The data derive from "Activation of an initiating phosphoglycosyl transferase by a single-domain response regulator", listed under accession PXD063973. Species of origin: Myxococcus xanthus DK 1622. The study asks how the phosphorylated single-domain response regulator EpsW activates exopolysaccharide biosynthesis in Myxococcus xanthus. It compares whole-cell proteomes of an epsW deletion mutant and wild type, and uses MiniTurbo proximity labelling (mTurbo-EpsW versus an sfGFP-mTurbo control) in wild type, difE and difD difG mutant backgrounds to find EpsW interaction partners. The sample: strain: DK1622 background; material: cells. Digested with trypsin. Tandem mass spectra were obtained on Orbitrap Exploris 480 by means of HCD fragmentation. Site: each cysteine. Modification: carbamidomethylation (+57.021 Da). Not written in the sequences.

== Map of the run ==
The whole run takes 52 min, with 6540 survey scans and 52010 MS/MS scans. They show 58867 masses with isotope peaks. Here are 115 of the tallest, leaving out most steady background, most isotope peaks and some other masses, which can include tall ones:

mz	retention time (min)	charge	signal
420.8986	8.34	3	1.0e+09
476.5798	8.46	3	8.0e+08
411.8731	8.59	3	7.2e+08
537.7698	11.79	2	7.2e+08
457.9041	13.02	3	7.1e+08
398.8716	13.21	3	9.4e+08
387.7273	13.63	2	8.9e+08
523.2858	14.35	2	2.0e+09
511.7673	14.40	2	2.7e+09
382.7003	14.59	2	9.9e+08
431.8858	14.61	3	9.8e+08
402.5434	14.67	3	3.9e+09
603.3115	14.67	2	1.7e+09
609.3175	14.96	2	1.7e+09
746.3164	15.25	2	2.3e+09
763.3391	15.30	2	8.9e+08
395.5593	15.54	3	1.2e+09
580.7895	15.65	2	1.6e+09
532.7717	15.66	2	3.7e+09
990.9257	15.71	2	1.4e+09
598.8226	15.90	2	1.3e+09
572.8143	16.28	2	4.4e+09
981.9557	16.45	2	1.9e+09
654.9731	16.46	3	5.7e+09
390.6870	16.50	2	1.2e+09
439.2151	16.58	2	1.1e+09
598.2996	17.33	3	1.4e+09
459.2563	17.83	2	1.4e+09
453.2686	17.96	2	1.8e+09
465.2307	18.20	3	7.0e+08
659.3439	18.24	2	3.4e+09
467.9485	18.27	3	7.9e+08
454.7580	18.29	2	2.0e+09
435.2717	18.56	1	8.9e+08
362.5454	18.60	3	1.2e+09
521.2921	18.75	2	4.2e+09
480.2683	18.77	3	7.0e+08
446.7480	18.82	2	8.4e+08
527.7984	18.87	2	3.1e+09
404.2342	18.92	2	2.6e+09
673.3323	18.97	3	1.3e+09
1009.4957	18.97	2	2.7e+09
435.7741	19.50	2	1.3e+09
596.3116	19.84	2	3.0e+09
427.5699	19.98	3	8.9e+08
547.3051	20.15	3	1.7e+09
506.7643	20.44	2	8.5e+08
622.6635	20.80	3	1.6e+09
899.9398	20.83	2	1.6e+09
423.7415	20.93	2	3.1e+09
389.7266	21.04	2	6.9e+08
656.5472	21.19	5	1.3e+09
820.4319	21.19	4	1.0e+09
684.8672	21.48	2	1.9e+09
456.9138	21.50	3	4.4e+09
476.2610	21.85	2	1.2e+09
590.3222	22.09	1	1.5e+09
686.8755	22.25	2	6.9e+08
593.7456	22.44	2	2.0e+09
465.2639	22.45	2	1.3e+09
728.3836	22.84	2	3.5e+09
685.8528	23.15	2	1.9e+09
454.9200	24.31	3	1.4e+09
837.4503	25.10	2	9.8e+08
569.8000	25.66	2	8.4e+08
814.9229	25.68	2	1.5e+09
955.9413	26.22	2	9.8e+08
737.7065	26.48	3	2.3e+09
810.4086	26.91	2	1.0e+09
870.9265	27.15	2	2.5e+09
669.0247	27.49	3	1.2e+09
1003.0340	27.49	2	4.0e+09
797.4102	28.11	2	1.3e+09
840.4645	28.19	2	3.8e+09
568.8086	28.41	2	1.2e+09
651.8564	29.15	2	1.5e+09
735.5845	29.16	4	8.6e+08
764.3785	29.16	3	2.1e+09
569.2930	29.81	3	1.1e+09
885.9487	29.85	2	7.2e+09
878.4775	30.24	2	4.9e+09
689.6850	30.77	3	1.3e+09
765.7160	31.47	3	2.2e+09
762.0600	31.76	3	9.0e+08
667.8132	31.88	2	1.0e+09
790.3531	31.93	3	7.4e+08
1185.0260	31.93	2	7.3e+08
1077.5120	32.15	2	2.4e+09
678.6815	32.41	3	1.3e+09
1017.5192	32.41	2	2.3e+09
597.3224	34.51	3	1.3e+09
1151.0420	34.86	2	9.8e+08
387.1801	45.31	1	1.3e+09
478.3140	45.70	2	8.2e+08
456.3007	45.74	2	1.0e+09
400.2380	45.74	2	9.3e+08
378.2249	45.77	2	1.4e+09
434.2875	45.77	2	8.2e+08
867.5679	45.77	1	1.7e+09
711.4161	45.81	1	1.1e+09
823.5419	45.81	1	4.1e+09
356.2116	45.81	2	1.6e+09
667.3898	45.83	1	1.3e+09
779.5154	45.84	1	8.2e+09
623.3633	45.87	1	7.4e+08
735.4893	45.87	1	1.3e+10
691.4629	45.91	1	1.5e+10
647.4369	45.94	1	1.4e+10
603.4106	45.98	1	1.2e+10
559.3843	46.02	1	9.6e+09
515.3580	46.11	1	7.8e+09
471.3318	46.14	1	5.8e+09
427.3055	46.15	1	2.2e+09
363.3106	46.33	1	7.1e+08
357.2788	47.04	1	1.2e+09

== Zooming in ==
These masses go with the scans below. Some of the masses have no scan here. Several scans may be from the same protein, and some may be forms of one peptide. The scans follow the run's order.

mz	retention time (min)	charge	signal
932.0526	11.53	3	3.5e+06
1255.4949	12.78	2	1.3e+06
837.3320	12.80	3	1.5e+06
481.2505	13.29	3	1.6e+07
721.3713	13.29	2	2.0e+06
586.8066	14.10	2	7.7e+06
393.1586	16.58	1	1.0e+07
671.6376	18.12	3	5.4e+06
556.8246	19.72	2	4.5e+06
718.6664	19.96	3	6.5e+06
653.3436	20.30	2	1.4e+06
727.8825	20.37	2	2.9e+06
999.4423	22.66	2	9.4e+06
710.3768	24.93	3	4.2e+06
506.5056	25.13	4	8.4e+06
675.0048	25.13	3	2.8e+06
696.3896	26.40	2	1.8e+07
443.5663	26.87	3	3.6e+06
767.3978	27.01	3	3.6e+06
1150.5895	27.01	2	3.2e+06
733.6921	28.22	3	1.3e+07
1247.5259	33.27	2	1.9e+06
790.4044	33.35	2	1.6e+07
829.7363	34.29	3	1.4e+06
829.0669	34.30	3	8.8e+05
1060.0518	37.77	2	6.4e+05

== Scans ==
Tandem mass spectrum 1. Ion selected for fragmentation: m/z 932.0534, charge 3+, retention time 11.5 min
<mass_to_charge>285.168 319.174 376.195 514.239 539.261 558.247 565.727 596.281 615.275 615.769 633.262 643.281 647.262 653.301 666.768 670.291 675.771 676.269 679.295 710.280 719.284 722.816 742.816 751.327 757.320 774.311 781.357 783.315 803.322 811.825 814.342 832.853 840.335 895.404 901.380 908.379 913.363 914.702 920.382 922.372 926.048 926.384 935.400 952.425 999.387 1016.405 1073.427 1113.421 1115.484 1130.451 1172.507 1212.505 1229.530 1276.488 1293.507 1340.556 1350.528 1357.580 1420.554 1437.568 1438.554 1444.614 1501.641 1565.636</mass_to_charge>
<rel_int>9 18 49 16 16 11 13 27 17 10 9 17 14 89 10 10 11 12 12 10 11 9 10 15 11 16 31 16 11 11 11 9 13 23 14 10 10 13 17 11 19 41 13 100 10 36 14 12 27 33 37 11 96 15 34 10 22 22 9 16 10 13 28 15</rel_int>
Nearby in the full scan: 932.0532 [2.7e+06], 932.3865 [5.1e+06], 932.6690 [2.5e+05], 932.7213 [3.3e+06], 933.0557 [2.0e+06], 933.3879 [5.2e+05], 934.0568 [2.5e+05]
Assignments: 319.174: y3 +GSR | 376.195: y4 +G | 539.261: y5 +Y | 596.281: y6 +G | 653.301: y7 +G | 781.357: y8 +Q | 895.404: y9 +N | 952.425: y10 +G | 1115.484: y11 +Y | 558.247: y11^2 | 1172.507: y12 +G | 1229.530: y13 +G | 615.275: y13^2 | 1357.580: y14 +Q | 679.295: y14^2 | 1444.614: y15 +S | 722.816: y15^2 | 1501.641: y16 +G | 751.327: y16^2 | 832.853: y17^2 +Y | 285.168: b2 +QR | 514.239: b5 +GGD | 643.281: b6 +E | 757.320: b8 +GG | 814.342: b9 +G | 901.380: b10 +S | 1016.405: b11 +D | 1073.427: b12 +G | 1130.451: b13 +G | 565.727: b13^2 | 1293.507: b14 +Y | 647.262: b14^2 | 1350.528: b15 +G | 675.771: b15^2 | 1437.568: b16 +S | 719.284: b16^2 | 1565.636: b17 +Q | 783.315: b17^2 | 811.825: b18^2 +G | 840.335: b19^2 +G | 935.400: y10-NH3 | 1212.505: y13-NH3 | 1340.556: y14-NH3 | 670.291: y14-H2O^2 | 742.816: y16-NH3^2 | 999.387: b11-NH3 | 1113.421: b13-NH3 | 1276.488: b14-NH3 | 666.768: b15-H2O^2 | 1420.554: b16-NH3 | 710.280: b16-H2O^2 | 774.311: b17-H2O^2 | 803.322: b18-NH3^2 | 913.363: b20-NH3^2 | 926.048: parent-H2O^3 | 926.384: parent-NH3^3 | 676.269: b15^2 iso1
Best candidate: QRGGDEGGGSDGGYGSQGGYGNQGGYGGSR (prob. 95%)
Protein: Uncharacterized protein (MXAN_7354, Q1CVW1)

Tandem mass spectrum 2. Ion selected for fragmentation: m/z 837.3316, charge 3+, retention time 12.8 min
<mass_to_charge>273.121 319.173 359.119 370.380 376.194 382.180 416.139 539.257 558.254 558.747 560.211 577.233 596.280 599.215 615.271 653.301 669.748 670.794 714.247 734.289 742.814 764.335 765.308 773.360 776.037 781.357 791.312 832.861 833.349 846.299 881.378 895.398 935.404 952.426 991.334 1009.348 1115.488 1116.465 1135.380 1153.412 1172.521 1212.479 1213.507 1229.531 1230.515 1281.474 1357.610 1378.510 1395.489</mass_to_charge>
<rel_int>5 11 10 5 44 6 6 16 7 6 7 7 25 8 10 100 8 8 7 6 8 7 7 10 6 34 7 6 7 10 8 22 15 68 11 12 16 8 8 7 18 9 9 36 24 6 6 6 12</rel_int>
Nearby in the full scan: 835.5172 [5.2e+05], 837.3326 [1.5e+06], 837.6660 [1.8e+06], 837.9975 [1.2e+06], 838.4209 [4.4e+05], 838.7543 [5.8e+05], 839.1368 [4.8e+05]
Compared with scan 1, the neutral mass is about 284.17 Da lighter. The peaks in common include that scan's y9, y10, y11, y11^2, y12, y13, y13^2 and y17^2. Moved by the same mass: scan 1's b6 to 359.119 (b4 here), b13 to 846.299 (b11 here), b14 to 1009.348 (b12 here), b16 to 1153.412 (b14 here), b17 to 1281.474 (b15 here).
Assignments: 319.173: y3 +GSR | 376.194: y4 +G | 539.257: y5 +Y | 596.280: y6 +G | 653.301: y7 +G | 781.357: y8 +Q | 895.398: y9 +N | 952.426: y10 +G | 1115.488: y11 +Y | 558.254: y11^2 | 1172.521: y12 +G | 1229.531: y13 +G | 615.271: y13^2 | 1357.610: y14 +Q | 832.861: y17^2 +YGS | 359.119: b4 | 416.139: b5 +G | 846.299: b11 | 1009.348: b12 +Y | 1153.412: b14 +GS | 1281.474: b15 +Q | 1395.489: b17 +GG | 764.335: y8-NH3 | 382.180: y8-H2O^2 | 935.404: y10-NH3 | 1212.479: y13-NH3 | 670.794: y14-NH3^2 | 742.814: y16-NH3^2 | 881.378: y19-NH3^2 | 599.215: b8-H2O | 991.334: b12-H2O | 1135.380: b14-H2O | 273.121: int GSQ
Best candidate: GGDEGGGSDGGYGSQGGYGNQGGYGGSR (prob. 99%)
Protein: Uncharacterized protein (MXAN_7354, Q1CVW1)

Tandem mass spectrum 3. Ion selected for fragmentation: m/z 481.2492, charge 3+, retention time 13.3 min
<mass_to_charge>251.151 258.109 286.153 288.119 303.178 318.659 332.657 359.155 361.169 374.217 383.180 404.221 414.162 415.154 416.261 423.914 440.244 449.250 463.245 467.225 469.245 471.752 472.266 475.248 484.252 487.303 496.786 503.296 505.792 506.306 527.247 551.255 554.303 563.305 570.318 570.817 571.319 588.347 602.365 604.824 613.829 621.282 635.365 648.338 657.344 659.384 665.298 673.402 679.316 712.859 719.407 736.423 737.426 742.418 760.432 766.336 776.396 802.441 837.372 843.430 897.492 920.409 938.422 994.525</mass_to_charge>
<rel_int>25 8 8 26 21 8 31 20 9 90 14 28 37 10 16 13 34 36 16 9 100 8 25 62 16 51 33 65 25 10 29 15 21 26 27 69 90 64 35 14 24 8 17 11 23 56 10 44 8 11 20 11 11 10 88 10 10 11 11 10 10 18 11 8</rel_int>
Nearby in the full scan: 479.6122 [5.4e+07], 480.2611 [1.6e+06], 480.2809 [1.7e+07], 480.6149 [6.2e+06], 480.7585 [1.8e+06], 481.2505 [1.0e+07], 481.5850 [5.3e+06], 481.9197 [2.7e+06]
Assignments: 303.178: y2 +QR | 374.217: y3 +A | 487.303: y4 +L | 588.347: y5 +T | 659.384: y6 +A | 760.432: y7 +T | 897.492: y8 +H | 449.250: y8^2 | 505.792: y9^2 +L | 563.305: y10^2 +D | 613.829: y11^2 +T | 657.344: y12^2 +S | 286.153: y2-NH3 | 571.319: y5-NH3 | 742.418: y7-H2O | 440.244: y8-H2O^2 | 496.786: y9-H2O^2 | 554.303: y10-H2O^2 | 604.824: y11-H2O^2 | 648.338: y12-H2O^2 | 414.162: b4-H2O | 527.247: b5-H2O | 332.657: b6-H2O^2 | 766.336: b7-NH3 | 383.180: b7-H2O^2 | 837.372: b8-NH3 | 938.422: b9-NH3 | 475.248: parent-H2O^3 | 251.151: int LH | 467.225: int TDLH
Best candidate: QSTDLHTATLAQR (prob. 99%)
Protein: Aminotransferase, class I and II family protein (MXAN_0212, Q1DFS9)
Likely co-fragmented peptide: TGEAVSGALR/2 at m/z 480.76, with 288.119: b3 | 359.155: b4 | 416.261: y4 | 503.296: y5 | 602.365: y6 | 673.402: y7 | 802.441: y8

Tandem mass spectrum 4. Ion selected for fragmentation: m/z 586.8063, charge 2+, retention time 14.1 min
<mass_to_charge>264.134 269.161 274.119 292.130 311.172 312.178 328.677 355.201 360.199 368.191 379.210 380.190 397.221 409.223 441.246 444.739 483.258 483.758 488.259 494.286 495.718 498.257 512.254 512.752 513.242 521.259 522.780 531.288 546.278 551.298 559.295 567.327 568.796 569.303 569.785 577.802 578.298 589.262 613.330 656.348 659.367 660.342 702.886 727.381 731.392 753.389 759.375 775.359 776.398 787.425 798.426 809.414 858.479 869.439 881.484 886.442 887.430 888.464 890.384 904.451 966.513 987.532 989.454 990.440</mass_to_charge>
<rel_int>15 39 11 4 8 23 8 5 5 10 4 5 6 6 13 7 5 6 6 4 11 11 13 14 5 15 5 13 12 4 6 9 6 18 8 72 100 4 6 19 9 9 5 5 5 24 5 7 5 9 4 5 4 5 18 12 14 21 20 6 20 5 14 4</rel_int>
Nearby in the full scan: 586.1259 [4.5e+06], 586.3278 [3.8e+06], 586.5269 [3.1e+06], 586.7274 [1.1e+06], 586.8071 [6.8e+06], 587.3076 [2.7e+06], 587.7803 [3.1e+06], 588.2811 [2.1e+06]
Assignments: no ion series assigned
Best candidate: none found

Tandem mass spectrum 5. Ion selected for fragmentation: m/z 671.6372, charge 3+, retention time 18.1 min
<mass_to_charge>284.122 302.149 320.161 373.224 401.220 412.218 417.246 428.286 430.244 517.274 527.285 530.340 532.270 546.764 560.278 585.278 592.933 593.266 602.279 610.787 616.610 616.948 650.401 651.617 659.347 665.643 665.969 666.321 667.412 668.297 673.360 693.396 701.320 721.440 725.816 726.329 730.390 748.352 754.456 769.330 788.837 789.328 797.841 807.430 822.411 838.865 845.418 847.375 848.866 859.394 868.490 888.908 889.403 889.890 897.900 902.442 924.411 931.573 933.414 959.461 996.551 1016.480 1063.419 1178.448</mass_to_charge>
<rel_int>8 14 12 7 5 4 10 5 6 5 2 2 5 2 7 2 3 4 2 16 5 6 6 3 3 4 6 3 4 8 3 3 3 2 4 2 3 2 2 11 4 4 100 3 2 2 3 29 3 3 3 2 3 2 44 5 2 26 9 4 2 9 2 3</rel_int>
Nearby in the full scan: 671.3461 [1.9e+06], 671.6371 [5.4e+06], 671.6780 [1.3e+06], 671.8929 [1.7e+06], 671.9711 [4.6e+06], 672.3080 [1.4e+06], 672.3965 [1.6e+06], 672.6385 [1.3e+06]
Assignments: 417.246: y3 +LER | 532.270: y4 +D | 748.352: y6 +TD | 610.787: y10^2 | 668.297: y11^2 +D | 725.816: y12^2 +D | 769.330: y13^2 +S | 797.841: y14^2 +G | 847.375: y15^2 +V | 897.900: y16^2 +T | 933.414: y17^2 +A | 320.161: b3 +FAT | 602.279: y10-NH3^2 | 788.837: y14-H2O^2 | 789.328: y14-NH3^2 | 838.865: y15-NH3^2 | 924.411: y17-H2O^2 | 302.149: b3-H2O | 401.220: b4-H2O
Best candidate: FATVGSDDQGMRTDDLER (prob. 99%)
Protein: Aminotransferase, class I and II family protein (MXAN_0212, Q1DFS9)

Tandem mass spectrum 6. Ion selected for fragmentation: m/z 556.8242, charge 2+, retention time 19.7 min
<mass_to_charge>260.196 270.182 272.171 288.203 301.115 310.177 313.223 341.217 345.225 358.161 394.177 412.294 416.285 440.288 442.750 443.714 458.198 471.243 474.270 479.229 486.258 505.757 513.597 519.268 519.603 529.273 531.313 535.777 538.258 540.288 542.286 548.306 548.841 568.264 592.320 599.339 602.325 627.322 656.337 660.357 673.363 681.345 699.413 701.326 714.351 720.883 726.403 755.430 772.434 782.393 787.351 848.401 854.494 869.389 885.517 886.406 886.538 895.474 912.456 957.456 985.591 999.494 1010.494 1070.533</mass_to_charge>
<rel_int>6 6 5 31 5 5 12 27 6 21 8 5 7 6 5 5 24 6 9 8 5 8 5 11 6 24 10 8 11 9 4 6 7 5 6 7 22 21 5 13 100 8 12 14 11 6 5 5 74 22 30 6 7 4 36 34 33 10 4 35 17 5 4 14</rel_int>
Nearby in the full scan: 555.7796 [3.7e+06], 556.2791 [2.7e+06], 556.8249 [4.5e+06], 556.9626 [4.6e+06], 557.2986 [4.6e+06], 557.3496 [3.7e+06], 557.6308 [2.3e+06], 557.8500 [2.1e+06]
Assignments: 345.225: y3 +VAR | 474.270: y4 +E | 602.325: y5 +Q | 673.363: y6 +A | 772.434: y7 +V | 885.517: y8 +L | 341.217: b4 | 440.288: b5 +V | 656.337: y6-NH3 | 313.223: a4 | 412.294: a5 | 548.306: parent-NH3^2 | 270.182: int GVL
Best candidate: AGVLVAQEVAR (prob. 99%)
Protein: Glutamyl-tRNA reductase (hemA, Q1D8Z9)
Likely co-fragmented peptide: LKDEIIAVCSHDLR/3 at m/z 556.96, with 288.203: y2 | 486.258: b4 | 540.288: y4 | 599.339: b5 | 627.322: y5 | 787.351: y6 | 957.456: y8

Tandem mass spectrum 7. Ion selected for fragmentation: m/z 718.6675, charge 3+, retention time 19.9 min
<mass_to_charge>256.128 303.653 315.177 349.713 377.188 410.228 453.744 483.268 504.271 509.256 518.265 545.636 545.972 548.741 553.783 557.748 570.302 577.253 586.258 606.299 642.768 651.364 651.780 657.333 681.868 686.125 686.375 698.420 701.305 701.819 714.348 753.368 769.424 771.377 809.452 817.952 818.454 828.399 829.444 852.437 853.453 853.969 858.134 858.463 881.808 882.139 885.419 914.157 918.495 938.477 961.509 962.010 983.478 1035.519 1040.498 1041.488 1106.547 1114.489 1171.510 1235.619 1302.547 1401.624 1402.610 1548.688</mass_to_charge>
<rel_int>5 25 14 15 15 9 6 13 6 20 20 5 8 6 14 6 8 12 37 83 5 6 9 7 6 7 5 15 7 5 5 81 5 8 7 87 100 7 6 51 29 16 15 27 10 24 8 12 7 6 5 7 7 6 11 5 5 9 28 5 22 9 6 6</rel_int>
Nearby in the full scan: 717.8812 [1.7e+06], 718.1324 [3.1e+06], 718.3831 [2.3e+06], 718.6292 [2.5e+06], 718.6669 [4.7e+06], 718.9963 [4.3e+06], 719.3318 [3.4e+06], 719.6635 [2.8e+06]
Assignments: 606.299: y5 | 303.653: y5^2 | 753.368: y6 +F | 377.188: y6^2 | 852.437: y7 +V | 983.478: y8 +M | 1040.498: y9 +G | 315.177: b3 +RSA | 483.268: b5 +PA | 570.302: b6 +S | 657.333: b7 +S | 714.348: b8 +G | 771.377: b9 +G | 828.399: b10 +G | 885.419: b11 +G | 1114.489: b14 +GGD | 557.748: b14^2 | 1171.510: b15 +G | 586.258: b15^2 | 1302.547: b16 +M | 651.780: b16^2 | 1401.624: b17 +V | 1548.688: b18 +F | 548.741: b14-H2O^2 | 577.253: b15-H2O^2 | 642.768: b16-H2O^2 | 256.128: int SAP
Best candidate: RSAPASSGGGGGGDGMVFPNYGR (prob. 99%)
Protein: Uncharacterized protein (MXAN_7354, Q1CVW1)

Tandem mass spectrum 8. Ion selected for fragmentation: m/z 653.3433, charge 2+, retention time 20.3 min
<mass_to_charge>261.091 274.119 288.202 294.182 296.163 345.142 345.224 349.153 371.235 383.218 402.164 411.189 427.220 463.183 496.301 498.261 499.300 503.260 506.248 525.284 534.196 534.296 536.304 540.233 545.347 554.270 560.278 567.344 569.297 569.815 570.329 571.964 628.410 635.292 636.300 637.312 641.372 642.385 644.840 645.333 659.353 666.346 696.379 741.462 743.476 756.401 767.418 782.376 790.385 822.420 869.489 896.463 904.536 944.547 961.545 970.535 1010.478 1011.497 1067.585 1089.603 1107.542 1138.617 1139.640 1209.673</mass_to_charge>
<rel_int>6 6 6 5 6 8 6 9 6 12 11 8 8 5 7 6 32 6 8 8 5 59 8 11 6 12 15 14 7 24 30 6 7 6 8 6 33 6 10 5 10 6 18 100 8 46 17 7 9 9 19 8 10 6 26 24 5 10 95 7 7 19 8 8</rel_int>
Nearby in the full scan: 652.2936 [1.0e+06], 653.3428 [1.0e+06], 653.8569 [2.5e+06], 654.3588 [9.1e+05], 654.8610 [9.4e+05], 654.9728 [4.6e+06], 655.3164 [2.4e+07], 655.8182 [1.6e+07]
Assignments: 345.224: y3 +AVR | 545.347: y5 +TV | 741.462: y7 +PV | 371.235: y7^2 | 904.536: y8 +Y | 961.545: y9 +G | 1089.603: y10 +Q | 345.142: b3 +SEQ | 402.164: b4 +G | 536.304: y10-H2O^2 | 644.840: parent-NH3^2 | 349.153: int QGY
Best candidate: SEQGYPVTVAVR (prob. 99%)
Protein: Uncharacterized protein (MXAN_7354, Q1CVW1)

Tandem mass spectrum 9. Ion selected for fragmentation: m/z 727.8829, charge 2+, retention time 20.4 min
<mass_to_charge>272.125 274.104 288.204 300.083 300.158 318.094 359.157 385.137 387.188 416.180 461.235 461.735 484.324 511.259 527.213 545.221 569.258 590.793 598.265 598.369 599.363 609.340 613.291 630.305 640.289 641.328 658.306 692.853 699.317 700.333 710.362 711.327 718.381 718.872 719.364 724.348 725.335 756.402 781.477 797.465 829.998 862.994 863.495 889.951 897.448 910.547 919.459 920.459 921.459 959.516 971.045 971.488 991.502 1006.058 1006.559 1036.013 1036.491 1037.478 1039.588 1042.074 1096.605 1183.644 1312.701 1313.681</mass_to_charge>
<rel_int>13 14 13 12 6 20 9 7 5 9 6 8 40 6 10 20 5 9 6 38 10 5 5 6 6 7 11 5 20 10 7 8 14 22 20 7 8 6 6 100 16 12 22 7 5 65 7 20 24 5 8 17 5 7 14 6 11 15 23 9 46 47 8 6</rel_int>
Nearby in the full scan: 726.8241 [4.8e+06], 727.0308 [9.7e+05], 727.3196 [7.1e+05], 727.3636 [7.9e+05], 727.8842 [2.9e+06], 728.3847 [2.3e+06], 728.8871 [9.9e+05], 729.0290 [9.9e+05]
Assignments: 288.204: y2 +LR | 484.324: y4 +PV | 598.369: y5 +N | 797.465: y7 +AQ | 910.547: y8 +L | 1039.588: y9 +E | 1096.605: y10 +G | 1183.644: y11 +S | 1312.701: y12 +E | 272.125: b3 +AAE | 359.157: b4 +S | 416.180: b5 +G | 545.221: b6 +E | 658.306: b7 +L | 527.213: b6-H2O | 640.289: b7-H2O | 711.327: b8-H2O | 718.872: parent-H2O^2 | 719.364: parent-NH3^2 | 274.104: int ESG | 300.158: int GEL | 387.188: int SGEL
Best candidate: AAESGELAQNPVLR (prob. 99%)
Protein: 2,3-bisphosphoglycerate-independent phosphoglycerate mutase (gpmI, Q1DCX8)

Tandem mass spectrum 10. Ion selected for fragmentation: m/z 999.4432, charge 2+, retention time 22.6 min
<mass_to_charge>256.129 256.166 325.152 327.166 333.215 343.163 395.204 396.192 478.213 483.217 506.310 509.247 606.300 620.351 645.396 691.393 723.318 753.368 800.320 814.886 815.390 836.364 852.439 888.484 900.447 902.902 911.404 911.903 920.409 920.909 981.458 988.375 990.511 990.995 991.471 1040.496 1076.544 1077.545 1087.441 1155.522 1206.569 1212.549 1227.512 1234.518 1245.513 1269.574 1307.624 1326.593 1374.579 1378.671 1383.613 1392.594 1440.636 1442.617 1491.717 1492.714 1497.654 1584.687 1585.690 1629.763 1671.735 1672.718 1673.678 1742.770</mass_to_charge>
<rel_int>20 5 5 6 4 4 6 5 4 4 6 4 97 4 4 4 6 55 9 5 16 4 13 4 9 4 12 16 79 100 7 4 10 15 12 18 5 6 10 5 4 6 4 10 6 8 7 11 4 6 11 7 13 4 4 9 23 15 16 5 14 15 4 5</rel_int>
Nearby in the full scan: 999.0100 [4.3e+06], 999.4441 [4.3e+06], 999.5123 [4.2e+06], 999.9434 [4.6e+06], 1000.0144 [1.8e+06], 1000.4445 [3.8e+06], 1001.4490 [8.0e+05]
Compared with scan 7, the neutral mass is about 156.11 Da lighter. The peaks in common include scan 7's y5, y6, y7 and y9. Moved by the same mass: that scan's b5 to 327.166 (b4 here), b17 to 1245.513 (b16 here), b18 to 1392.594 (b17 here).
Assignments: 395.204: y3 +YGR | 509.247: y4 +N | 606.300: y5 +P | 753.368: y6 +F | 852.439: y7 +V | 1040.496: y9 +GM | 1155.522: y10 +D | 1212.549: y11 +G | 1269.574: y12 +G | 1326.593: y13 +G | 1383.613: y14 +G | 1440.636: y15 +G | 1497.654: y16 +G | 1584.687: y17 +S | 1671.735: y18 +S | 836.364: y18^2 | 1742.770: y19 +A | 920.409: y20^2 +P | 256.129: b3 +SAP | 327.166: b4 +A | 1245.513: b16 | 1392.594: b17 +F | 911.404: y20-H2O^2 | 911.903: y20-NH3^2 | 396.192: b5-H2O | 483.217: b6-H2O | 1227.512: b16-H2O | 1374.579: b17-H2O | 343.163: int PASS | 920.909: y20^2 iso1 | 1585.690: y17 iso1
Best candidate: SAPASSGGGGGGDGMVFPNYGR (prob. 99%)
Protein: Uncharacterized protein (MXAN_7354, Q1CVW1)
Likely co-fragmented peptide: VVGIHNATEGMGADLAQSVK/2 at m/z 999.01, with 256.166: b3 | 333.215: y3 | 506.310: b5 | 620.351: b6 | 645.396: y6 | 691.393: b7 | 888.484: y9 | 1076.544: y11 | 1491.717: y15

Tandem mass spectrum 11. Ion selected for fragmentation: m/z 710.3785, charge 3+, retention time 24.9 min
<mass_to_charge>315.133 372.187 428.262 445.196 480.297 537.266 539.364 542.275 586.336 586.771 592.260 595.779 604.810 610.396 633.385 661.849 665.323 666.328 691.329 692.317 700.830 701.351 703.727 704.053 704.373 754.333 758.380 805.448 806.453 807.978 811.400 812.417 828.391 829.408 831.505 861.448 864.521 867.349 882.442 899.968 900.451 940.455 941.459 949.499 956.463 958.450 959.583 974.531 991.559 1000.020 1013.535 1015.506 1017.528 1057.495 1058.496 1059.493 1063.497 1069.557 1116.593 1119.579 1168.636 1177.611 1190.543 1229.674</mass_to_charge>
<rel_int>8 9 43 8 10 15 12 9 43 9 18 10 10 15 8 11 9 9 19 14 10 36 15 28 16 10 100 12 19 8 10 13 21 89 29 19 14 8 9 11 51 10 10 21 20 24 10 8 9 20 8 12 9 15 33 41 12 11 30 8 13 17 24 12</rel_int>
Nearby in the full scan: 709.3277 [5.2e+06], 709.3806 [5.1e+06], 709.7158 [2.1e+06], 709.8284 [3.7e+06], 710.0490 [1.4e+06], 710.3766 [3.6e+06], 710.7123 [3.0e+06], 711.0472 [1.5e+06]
Assignments: 428.262: y4 | 586.336: y6 +GT | 701.351: y7 +D | 758.380: y8 +G | 829.408: y9 +A | 900.451: y10 +A | 1013.535: y11 +L | 445.196: b4 | 592.260: b5 +F | 691.329: b6 +V | 1017.528: b9 +KPT | 1116.593: b10 +V | 1229.674: b11 +L | 899.968: b18^2 | 949.499: b19^2 +V | 811.400: y9-H2O | 882.442: y10-H2O | 704.373: parent-H2O^3
Best candidate: VTDEFVKPTVLAAGDGTPVGR (prob. 99%)
Protein: 2,3-bisphosphoglycerate-independent phosphoglycerate mutase (gpmI, Q1DCX8)
Likely co-fragmented peptide: DLMTQYQGDFAK/2 at m/z 708.83, with 537.266: y5 | 665.323: y6 | 828.391: y7 | 1057.495: y9

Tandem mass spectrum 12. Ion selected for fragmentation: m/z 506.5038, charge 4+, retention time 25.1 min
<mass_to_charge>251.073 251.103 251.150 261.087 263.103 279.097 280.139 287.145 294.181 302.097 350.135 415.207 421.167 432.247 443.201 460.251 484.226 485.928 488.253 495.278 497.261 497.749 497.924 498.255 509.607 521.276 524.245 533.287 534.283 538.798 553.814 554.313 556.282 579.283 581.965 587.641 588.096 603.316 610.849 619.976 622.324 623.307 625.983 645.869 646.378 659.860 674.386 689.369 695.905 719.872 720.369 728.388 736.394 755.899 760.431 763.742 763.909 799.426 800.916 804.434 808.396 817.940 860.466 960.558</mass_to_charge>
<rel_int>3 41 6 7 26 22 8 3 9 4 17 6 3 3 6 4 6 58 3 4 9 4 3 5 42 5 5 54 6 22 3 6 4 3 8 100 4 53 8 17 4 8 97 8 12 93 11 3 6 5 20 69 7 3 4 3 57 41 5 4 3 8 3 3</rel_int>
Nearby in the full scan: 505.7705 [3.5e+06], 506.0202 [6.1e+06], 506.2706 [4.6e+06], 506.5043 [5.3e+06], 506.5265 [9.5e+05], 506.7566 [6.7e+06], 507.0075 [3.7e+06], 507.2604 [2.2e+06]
Assignments: 524.245: y4 | 720.369: y6 +PV | 495.278: y8^2 +LR | 538.798: y9^2 +S | 603.316: y10^2 +E | 659.860: y11^2 +L | 728.388: y12^2 +H | 485.928: y12^3 | 763.909: y13^2 +A | 509.607: y13^3 | 799.426: y14^2 +A | 533.287: y14^3 | 587.641: y15^3 +Y | 625.983: y16^3 +D | 263.103: b2 +FD | 719.872: y12-NH3^2 | 251.103: int DY-CO | 251.150: int HL | 279.097: int DY | 280.139: int AAH | 350.135: int DYA | 443.201: int YAAH
Best candidate: FDYAAHLESLRPVYGER (prob. 99%)
Protein: Aminotransferase, class I and II family protein (MXAN_0212, Q1DFS9)

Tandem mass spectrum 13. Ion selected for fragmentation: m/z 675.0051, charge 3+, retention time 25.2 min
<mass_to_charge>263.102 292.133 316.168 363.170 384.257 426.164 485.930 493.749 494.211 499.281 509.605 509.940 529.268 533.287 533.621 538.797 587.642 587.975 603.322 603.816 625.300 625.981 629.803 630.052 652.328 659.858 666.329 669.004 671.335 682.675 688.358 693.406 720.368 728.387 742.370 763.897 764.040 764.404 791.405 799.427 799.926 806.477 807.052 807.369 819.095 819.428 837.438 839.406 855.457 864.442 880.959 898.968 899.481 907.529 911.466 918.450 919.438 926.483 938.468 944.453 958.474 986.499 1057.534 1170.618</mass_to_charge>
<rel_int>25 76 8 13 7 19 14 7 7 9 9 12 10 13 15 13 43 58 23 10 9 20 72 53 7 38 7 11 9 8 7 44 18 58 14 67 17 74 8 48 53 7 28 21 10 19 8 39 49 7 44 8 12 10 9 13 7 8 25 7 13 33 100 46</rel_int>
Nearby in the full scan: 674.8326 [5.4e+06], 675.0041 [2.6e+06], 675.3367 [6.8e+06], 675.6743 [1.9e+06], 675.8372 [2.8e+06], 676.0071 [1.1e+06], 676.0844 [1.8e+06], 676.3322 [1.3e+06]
The same neutral mass as scan 12, in a different charge state and at about the same time. Recurring here: scan 12's y10^2, y11^2, y12^2, y13^2, y14^2, y14^3, y15^3 and y16^3.
Assignments: 720.368: y6 | 538.797: y9^2 +SLR | 603.322: y10^2 +E | 659.858: y11^2 +L | 728.387: y12^2 +H | 763.897: y13^2 +A | 799.427: y14^2 +A | 533.287: y14^3 | 880.959: y15^2 +Y | 587.642: y15^3 | 938.468: y16^2 +D | 625.981: y16^3 | 263.102: b2 +FD | 426.164: b3 +Y | 652.328: b11^2 | 669.004: parent-H2O^3 | 533.621: y14^3 iso1 | 587.975: y15^3 iso1 | 764.404: y13^2 iso1 | 799.926: y14^2 iso1
Best candidate: FDYAAHLESLRPVYGER (prob. 99%)
Protein: Aminotransferase, class I and II family protein (MXAN_0212, Q1DFS9)

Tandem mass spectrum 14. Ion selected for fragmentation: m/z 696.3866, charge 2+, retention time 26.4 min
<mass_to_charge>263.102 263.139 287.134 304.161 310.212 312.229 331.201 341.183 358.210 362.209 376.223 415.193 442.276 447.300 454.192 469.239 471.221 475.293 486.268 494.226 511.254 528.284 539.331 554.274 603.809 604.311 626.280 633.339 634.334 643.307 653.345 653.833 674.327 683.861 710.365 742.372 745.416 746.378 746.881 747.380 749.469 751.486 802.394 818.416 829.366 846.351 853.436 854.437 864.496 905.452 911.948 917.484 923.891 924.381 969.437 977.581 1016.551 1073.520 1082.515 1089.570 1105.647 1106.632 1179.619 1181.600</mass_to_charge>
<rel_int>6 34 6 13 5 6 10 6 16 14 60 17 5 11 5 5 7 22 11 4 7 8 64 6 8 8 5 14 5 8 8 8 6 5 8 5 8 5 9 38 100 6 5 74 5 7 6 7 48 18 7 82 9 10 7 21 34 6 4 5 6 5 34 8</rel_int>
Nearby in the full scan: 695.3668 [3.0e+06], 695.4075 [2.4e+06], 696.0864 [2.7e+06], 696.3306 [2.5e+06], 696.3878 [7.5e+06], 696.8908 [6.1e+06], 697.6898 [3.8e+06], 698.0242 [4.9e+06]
Assignments: 358.210: y3 +NPK | 486.268: y4 +Q | 633.339: y5 +F | 747.380: y6 +N | 818.416: y7 +A | 917.484: y8 +V | 1016.551: y9 +V | 1179.619: y10 +Y | 376.223: b3 +LVY | 475.293: b4 +V | 341.183: y3-NH3 | 469.239: y4-NH3 | 447.300: a4 | 362.209: int VYV
Best candidate: LVYVVANFQNPK (prob. 99%)
Protein: Aminotransferase, class I and II family protein (MXAN_0212, Q1DFS9)

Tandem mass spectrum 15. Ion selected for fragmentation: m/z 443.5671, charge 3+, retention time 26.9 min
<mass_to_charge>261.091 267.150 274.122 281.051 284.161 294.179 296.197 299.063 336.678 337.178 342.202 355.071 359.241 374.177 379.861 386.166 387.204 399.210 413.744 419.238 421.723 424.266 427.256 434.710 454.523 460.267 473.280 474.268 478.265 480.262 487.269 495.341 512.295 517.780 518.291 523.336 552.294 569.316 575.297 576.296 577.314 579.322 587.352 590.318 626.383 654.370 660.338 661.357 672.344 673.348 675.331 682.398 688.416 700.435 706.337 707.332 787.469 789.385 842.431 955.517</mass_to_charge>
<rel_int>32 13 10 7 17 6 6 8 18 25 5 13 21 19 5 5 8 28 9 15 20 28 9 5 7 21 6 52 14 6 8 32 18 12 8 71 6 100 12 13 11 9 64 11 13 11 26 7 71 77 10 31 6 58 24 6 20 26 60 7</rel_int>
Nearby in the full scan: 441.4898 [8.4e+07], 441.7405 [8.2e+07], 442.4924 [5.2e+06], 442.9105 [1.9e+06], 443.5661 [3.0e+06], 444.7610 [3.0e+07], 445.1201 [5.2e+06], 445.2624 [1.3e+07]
Assignments: 399.210: y3 +SHR | 512.295: y4 +L | 569.316: y5 +G | 682.398: y6 +I | 842.431: y7 +C | 421.723: y7^2 | 955.517: y8 +I | 478.265: y8^2 | 261.091: b2 +ME | 374.177: b3 +L | 552.294: y5-NH3 | 590.318: y10-H2O^2 | 387.204: int LIC
Best candidate: MELICIGLSHR (prob. 99%)
Protein: Glutamyl-tRNA reductase (hemA, Q1D8Z9)
Likely co-fragmented peptide: RPGIVMPDWVR/3 at m/z 442.58, with 424.266: b4 | 460.267: y3 | 523.336: b5 | 575.297: y4 | 672.344: y5

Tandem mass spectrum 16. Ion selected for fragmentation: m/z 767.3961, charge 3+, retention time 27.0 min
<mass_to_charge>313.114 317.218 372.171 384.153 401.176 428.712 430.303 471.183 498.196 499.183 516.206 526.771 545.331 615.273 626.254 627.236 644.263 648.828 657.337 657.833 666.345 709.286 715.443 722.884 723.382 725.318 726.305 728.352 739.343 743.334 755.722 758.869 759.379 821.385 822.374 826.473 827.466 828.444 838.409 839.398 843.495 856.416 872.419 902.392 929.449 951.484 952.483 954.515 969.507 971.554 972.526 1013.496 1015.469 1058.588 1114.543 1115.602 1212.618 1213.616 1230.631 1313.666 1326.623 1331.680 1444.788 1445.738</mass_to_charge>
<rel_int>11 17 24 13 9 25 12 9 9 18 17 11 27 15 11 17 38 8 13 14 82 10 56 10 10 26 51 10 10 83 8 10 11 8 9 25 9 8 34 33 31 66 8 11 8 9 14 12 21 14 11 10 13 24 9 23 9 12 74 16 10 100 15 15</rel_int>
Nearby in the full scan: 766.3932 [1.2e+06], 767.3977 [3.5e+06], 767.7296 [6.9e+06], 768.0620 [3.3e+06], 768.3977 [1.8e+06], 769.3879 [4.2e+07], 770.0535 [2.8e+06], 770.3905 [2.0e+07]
Assignments: 317.218: y3 +VAK | 430.303: y4 +L | 545.331: y5 +D | 715.443: y7 +GI | 843.495: y8 +Q | 971.554: y9 +Q | 1058.588: y10 +S | 1115.602: y11 +G | 1230.631: y12 +N[Deamidated] | 1331.680: y13 +T | 666.345: y13^2 | 722.884: y14^2 +I | 401.176: b4 | 516.206: b5 +D | 644.263: b6 +Q | 743.334: b7 +V | 856.416: b8 +L | 969.507: b9 +I | 826.473: y8-NH3 | 954.515: y9-NH3 | 1212.618: y12-H2O | 1213.616: y12-NH3 | 1313.666: y13-H2O | 657.337: y13-H2O^2 | 657.833: y13-NH3^2 | 313.114: b3-NH3 | 384.153: b4-NH3 | 498.196: b5-H2O | 499.183: b5-NH3 | 626.254: b6-H2O | 627.236: b6-NH3 | 725.318: b7-H2O | 726.305: b7-NH3 | 838.409: b8-H2O | 839.398: b8-NH3 | 951.484: b9-H2O | 952.483: b9-NH3 | 723.382: y14^2 iso1
Best candidate: QSNADQVLITN[Deamidated]GSQQGIDLVAK (prob. 99%)
Protein: Aminotransferase, class I and II family protein (MXAN_0212, Q1DFS9)

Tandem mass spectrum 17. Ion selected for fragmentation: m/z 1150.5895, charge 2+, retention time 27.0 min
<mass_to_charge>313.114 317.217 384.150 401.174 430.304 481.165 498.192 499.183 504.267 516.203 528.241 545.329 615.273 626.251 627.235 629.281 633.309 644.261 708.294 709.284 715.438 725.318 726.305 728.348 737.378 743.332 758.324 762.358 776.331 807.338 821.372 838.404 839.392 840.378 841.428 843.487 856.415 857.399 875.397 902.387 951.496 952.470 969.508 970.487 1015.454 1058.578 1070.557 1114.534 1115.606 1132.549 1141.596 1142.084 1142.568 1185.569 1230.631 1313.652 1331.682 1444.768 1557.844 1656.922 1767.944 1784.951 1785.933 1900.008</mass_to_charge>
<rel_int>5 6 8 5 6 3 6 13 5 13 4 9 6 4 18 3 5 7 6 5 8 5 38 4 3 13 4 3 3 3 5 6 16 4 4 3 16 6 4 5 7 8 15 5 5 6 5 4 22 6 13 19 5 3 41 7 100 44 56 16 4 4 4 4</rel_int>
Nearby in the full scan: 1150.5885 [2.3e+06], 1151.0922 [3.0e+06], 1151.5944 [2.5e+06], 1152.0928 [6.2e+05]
Same neutral mass as scan 16, at another charge and at about the same time. Recurring here: scan 16's y4, y5, y7, y8, y10, y11, y12 and y13.
Assignments: 317.217: y3 +VAK | 430.304: y4 +L | 545.329: y5 +D | 715.438: y7 +GI | 843.487: y8 +Q | 1058.578: y10 +SQ | 1115.606: y11 +G | 1230.631: y12 +N[Deamidated] | 1331.682: y13 +T | 1444.768: y14 +I | 1557.844: y15 +L | 1656.922: y16 +V | 1784.951: y17 +Q | 1900.008: y18 +D | 401.174: b4 | 516.203: b5 +D | 644.261: b6 +Q | 743.332: b7 +V | 856.415: b8 +L | 969.508: b9 +I | 1070.557: b10 +T | 1185.569: b11 +N[Deamidated] | 1313.652: y13-H2O | 1767.944: y17-NH3 | 313.114: b3-NH3 | 384.150: b4-NH3 | 498.192: b5-H2O | 499.183: b5-NH3 | 626.251: b6-H2O | 627.235: b6-NH3 | 725.318: b7-H2O | 726.305: b7-NH3 | 838.404: b8-H2O | 839.392: b8-NH3 | 951.496: b9-H2O | 952.470: b9-NH3 | 1141.596: parent-H2O^2 | 1142.084: parent-NH3^2
Best candidate: QSNADQVLITN[Deamidated]GSQQGIDLVAK (prob. 99%)
Protein: Aminotransferase, class I and II family protein (MXAN_0212, Q1DFS9)

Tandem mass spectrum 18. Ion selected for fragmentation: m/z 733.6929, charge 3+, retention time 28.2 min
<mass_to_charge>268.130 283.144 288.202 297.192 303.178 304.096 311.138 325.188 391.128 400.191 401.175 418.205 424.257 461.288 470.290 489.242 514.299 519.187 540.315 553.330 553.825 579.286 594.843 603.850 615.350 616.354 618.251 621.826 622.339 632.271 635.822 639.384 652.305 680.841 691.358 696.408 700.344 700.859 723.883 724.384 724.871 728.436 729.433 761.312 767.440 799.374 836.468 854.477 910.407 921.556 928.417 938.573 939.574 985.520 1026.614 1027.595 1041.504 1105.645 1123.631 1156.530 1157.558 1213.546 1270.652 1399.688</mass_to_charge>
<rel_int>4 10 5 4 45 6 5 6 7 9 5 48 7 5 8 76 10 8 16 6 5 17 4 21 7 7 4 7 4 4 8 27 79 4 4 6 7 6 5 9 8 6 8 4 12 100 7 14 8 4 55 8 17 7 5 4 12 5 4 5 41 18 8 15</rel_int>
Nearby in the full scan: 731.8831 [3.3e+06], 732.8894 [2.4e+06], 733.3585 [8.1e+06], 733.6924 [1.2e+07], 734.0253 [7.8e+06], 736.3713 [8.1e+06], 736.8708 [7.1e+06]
Assignments: 303.178: y3 +GAR | 418.205: y4 +N[Deamidated] | 489.242: y5 +A | 652.305: y6 +Y | 799.374: y7 +F | 400.191: y7^2 | 928.417: y8 +E | 1041.504: y9 +L | 1156.530: y10 +D | 1213.546: y11 +G | 540.315: b6 | 639.384: b7 +V | 696.408: b8 +G | 767.440: b9 +A | 854.477: b10 +S | 985.520: b11 +M | 1157.558: b13 +GD | 579.286: b13^2 | 1270.652: b14 +L | 635.822: b14^2 | 1399.688: b15 +E | 700.344: b15^2 | 401.175: y4-NH3 | 910.407: y8-H2O | 836.468: b10-H2O | 283.144: int FY-CO | 304.096: int MGD | 311.138: int FY | 325.188: int GGPI | 391.128: int SMGD
Best candidate: SKGGPIVGASMGDLEFYAN[Deamidated]GAR with an M+1 precursor (prob. 90%)
Protein: Uncharacterized protein (MXAN_7354, Q1CVW1)

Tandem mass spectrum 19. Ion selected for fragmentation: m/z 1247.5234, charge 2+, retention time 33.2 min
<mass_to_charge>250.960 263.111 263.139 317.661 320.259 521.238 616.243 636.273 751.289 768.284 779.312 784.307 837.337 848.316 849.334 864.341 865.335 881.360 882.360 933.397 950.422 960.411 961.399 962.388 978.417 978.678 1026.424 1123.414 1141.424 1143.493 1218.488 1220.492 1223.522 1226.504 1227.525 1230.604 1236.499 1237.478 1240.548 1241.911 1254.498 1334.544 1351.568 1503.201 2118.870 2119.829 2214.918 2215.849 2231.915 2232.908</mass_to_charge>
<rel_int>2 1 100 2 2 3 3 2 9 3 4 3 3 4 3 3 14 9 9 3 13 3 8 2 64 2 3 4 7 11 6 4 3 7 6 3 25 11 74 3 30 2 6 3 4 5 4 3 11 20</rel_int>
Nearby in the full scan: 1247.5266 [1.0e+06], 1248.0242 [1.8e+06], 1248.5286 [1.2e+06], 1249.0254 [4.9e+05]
Assignments: 263.139: y2 +PF | 1143.493: y10 | 1240.548: y11 +P | 2118.870: y21 | 1141.424: b14 | 1254.498: b15 +I | 1351.568: b16 +P | 2231.915: b24 | 1223.522: y11-NH3 | 616.243: b9-H2O | 779.312: b10-H2O | 1123.414: b14-H2O | 1236.499: b15-H2O | 2214.918: b24-NH3 | 1226.504: a15 | 521.238: int PPPND | 2232.908: b24 iso1
Best candidate: GGGGFGGGSYGGDDIPPPNDDDNIPF (prob. 60%)
Protein: Uncharacterized protein (MXAN_7354, Q1CVW1), if the peptide is right

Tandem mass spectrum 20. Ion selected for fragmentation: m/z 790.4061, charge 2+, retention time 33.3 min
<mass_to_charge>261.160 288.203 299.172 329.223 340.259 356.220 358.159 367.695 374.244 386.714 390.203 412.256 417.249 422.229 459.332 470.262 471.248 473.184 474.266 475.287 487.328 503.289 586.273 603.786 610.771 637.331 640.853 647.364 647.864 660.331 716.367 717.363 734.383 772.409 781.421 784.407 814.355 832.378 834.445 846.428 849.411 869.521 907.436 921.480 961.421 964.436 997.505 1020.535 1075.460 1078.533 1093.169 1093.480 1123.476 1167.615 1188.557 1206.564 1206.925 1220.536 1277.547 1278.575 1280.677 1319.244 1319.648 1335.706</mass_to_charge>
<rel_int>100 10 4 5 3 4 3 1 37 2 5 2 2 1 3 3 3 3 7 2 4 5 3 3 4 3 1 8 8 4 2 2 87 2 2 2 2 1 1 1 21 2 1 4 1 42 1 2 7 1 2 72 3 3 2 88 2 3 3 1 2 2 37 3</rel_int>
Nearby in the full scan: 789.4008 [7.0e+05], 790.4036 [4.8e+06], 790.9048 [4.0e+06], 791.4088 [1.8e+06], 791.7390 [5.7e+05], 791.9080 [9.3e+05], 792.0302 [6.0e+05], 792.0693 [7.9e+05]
Assignments: 288.203: y2 +LR | 417.249: y3 +E | 474.266: y4 +G | 637.331: y5 +Y | 734.383: y6 +P | 367.695: y6^2 | 849.411: y7 +D | 964.436: y8 +D | 1093.480: y9 +E | 1206.564: y10 +L | 603.786: y10^2 | 1319.648: y11 +I | 660.331: y11^2 | 261.160: b2 +FL | 374.244: b3 +I | 487.328: b4 +L | 846.428: b7 +EDD | 716.367: y6-H2O | 717.363: y6-NH3 | 832.378: y7-NH3 | 1075.460: y9-H2O | 1188.557: y10-H2O | 459.332: a4 | 340.259: int LIL | 356.220: int ILE | 358.159: int LED | 471.248: int ILED | 473.184: int LEDD
Best candidate: FLILEDDPYGELR (prob. 99%)
Protein: Aminotransferase, class I and II family protein (MXAN_0212, Q1DFS9)

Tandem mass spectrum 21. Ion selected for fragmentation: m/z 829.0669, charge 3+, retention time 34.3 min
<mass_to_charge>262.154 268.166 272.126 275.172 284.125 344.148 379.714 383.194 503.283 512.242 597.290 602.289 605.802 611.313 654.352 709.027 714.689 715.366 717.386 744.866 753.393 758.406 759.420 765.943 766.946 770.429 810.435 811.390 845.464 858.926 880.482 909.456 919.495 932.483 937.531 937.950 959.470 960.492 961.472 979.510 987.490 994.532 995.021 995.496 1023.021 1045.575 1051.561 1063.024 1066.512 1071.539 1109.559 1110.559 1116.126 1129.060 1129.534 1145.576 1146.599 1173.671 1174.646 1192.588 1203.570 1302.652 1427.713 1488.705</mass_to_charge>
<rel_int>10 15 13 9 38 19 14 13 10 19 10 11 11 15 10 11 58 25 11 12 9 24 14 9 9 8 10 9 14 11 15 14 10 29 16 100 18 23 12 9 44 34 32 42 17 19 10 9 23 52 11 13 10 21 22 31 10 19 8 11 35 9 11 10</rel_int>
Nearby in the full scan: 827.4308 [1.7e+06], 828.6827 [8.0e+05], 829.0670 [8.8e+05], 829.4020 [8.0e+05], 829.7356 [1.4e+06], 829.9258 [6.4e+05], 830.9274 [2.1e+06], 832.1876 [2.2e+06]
Assignments: 275.172: y2 +QK | 503.283: y4 +DI | 717.386: y6 +VD | 995.496: y8 +YD | 1066.512: y9 +A | 1203.570: y10 +H | 602.289: y10^2 | 1302.652: y11 +V | 1488.705: y12 +W | 744.866: y12^2 | 858.926: y14^2 +LD | 909.456: y15^2 +T | 937.950: y16^2 +G | 987.490: y17^2 +V | 1023.021: y18^2 +A | 1071.539: y19^2 +P | 1129.060: y20^2 +D | 344.148: b3 +DID | 512.242: b5 +PA | 611.313: b6 +V | 1063.024: y19-NH3^2 | 268.166: int PAV | 284.125: int DPA | 383.194: int DPAV
Best candidate: DIDPAVGTLDWVHAYDVDDIQK (prob. 99%)
Protein: Glutamyl-tRNA reductase (hemA, Q1D8Z9)

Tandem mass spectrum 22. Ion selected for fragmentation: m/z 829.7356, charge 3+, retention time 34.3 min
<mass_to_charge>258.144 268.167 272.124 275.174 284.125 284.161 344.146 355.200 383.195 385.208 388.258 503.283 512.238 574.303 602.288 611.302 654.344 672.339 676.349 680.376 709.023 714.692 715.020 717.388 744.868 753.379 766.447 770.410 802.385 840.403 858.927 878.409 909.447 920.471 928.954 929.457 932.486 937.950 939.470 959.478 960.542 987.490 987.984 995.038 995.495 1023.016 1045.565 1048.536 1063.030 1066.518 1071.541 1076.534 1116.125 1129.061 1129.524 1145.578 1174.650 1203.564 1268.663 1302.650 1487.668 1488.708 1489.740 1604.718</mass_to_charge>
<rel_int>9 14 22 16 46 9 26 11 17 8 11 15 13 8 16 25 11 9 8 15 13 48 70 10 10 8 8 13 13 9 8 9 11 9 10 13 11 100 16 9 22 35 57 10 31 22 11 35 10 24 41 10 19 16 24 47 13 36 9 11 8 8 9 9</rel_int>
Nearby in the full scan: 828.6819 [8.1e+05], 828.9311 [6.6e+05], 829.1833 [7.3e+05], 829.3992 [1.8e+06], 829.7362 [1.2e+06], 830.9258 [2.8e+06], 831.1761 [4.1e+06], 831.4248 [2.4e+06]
Assignments: 275.174: y2 +QK | 388.258: y3 +I | 503.283: y4 +D | 717.388: y6 +VD | 995.495: y8 +YD | 1066.518: y9 +A | 1203.564: y10 +H | 602.288: y10^2 | 1302.650: y11 +V | 1488.708: y12 +W | 744.868: y12^2 | 802.385: y13^2 +D | 858.927: y14^2 +L | 909.447: y15^2 +T | 937.950: y16^2 +G | 987.490: y17^2 +V | 1023.016: y18^2 +A | 1071.541: y19^2 +P | 714.692: y19^3 | 1129.061: y20^2 +D | 344.146: b3 +DID | 512.238: b5 +PA | 611.302: b6 +V | 258.144: y2-NH3 | 928.954: y16-H2O^2 | 929.457: y16-NH3^2 | 1063.030: y19-NH3^2 | 268.167: int PAV | 284.125: int DPA | 383.195: int DPAV | 715.020: y19^3 iso1 | 987.984: y17^2 iso1
Best candidate: DIDPAVGTLDWVHAYDVDDIQK with an M+2 precursor (prob. 99%)
Protein: Glutamyl-tRNA reductase (hemA, Q1D8Z9)

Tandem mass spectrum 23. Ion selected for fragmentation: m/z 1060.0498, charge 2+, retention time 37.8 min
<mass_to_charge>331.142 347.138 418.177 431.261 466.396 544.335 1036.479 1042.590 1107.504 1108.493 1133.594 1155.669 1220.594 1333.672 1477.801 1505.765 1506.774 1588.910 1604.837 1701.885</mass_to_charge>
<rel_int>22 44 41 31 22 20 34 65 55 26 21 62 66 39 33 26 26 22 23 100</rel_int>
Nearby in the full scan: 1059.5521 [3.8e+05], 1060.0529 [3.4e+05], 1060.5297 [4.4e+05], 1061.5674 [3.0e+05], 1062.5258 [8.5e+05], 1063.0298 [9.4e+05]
Assignments: 431.261: y4 | 544.335: y5 +L | 1042.590: y10 | 1155.669: y11 +L | 331.142: b3 +VAC | 418.177: b4 +S
Best candidate: VACSLDSMVLGEAQILGQVK with an M+1 precursor (prob. 90%)
Protein: Glutamyl-tRNA reductase (hemA, Q1D8Z9)

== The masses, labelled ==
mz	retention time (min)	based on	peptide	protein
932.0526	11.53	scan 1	QRGGDEGGGSDGGYGSQGGYGNQGGYGGSR	Uncharacterized protein (Q1CVW1)
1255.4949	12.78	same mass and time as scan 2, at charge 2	GGDEGGGSDGGYGSQGGYGNQGGYGGSR	Uncharacterized protein (Q1CVW1)
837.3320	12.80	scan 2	GGDEGGGSDGGYGSQGGYGNQGGYGGSR	Uncharacterized protein (Q1CVW1)
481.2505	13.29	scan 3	QSTDLHTATLAQR	Aminotransferase, class I and II family protein (Q1DFS9)
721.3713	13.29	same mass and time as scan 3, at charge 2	QSTDLHTATLAQR	Aminotransferase, class I and II family protein (Q1DFS9)
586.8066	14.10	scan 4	no label	-
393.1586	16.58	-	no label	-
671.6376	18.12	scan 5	FATVGSDDQGMRTDDLER	Aminotransferase, class I and II family protein (Q1DFS9)
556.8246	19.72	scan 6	AGVLVAQEVAR	hemA
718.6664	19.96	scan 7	RSAPASSGGGGGGDGMVFPNYGR	Uncharacterized protein (Q1CVW1)
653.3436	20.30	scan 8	SEQGYPVTVAVR	Uncharacterized protein (Q1CVW1)
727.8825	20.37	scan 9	AAESGELAQNPVLR	gpmI
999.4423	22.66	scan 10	SAPASSGGGGGGDGMVFPNYGR	Uncharacterized protein (Q1CVW1)
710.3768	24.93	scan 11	VTDEFVKPTVLAAGDGTPVGR	gpmI
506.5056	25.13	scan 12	FDYAAHLESLRPVYGER	Aminotransferase, class I and II family protein (Q1DFS9)
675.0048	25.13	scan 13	FDYAAHLESLRPVYGER	Aminotransferase, class I and II family protein (Q1DFS9)
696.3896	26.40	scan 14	LVYVVANFQNPK	Aminotransferase, class I and II family protein (Q1DFS9)
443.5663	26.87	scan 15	MELICIGLSHR	hemA
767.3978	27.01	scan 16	QSNADQVLITN[Deamidated]GSQQGIDLVAK	Aminotransferase, class I and II family protein (Q1DFS9)
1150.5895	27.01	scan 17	QSNADQVLITN[Deamidated]GSQQGIDLVAK	Aminotransferase, class I and II family protein (Q1DFS9)
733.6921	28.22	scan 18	SKGGPIVGASMGDLEFYAN[Deamidated]GAR with an M+1 precursor	Uncharacterized protein (Q1CVW1)
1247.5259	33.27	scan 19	GGGGFGGGSYGGDDIPPPNDDDNIPF (uncertain)	Uncharacterized protein (Q1CVW1), if the peptide is right
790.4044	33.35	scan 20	FLILEDDPYGELR	Aminotransferase, class I and II family protein (Q1DFS9)
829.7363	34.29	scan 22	DIDPAVGTLDWVHAYDVDDIQK with an M+2 precursor	hemA
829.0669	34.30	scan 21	DIDPAVGTLDWVHAYDVDDIQK	hemA
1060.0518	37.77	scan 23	VACSLDSMVLGEAQILGQVK with an M+1 precursor	hemA

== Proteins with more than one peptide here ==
- Scans 1, 2, 7, 8, 10 and 18: 6 peptides of Uncharacterized protein (MXAN_7354, Q1CVW1). These scans cover residues 2-13, 56-100 and 129-158 of its 184 residues. Scan 19 may belong here too.
- Scans 3, 5, 12, 13, 14, 16, 17 and 20: 6 peptides of Aminotransferase, class I and II family protein (MXAN_0212, Q1DFS9). These scans cover residues 101-122, 152-169, 178-189, 210-222, 274-286 and 295-311 of its 406 residues.
- Scans 6, 15, 21, 22 and 23: 4 peptides of Glutamyl-tRNA reductase (hemA, Q1D8Z9). These scans cover residues 1-11, 98-117, 279-300 and 316-326 of its 441 residues.
- Scans 9 and 11: 2 peptides of 2,3-bisphosphoglycerate-independent phosphoglycerate mutase (gpmI, Q1DCX8). These scans cover residues 86-99 and 229-249 of its 513 residues.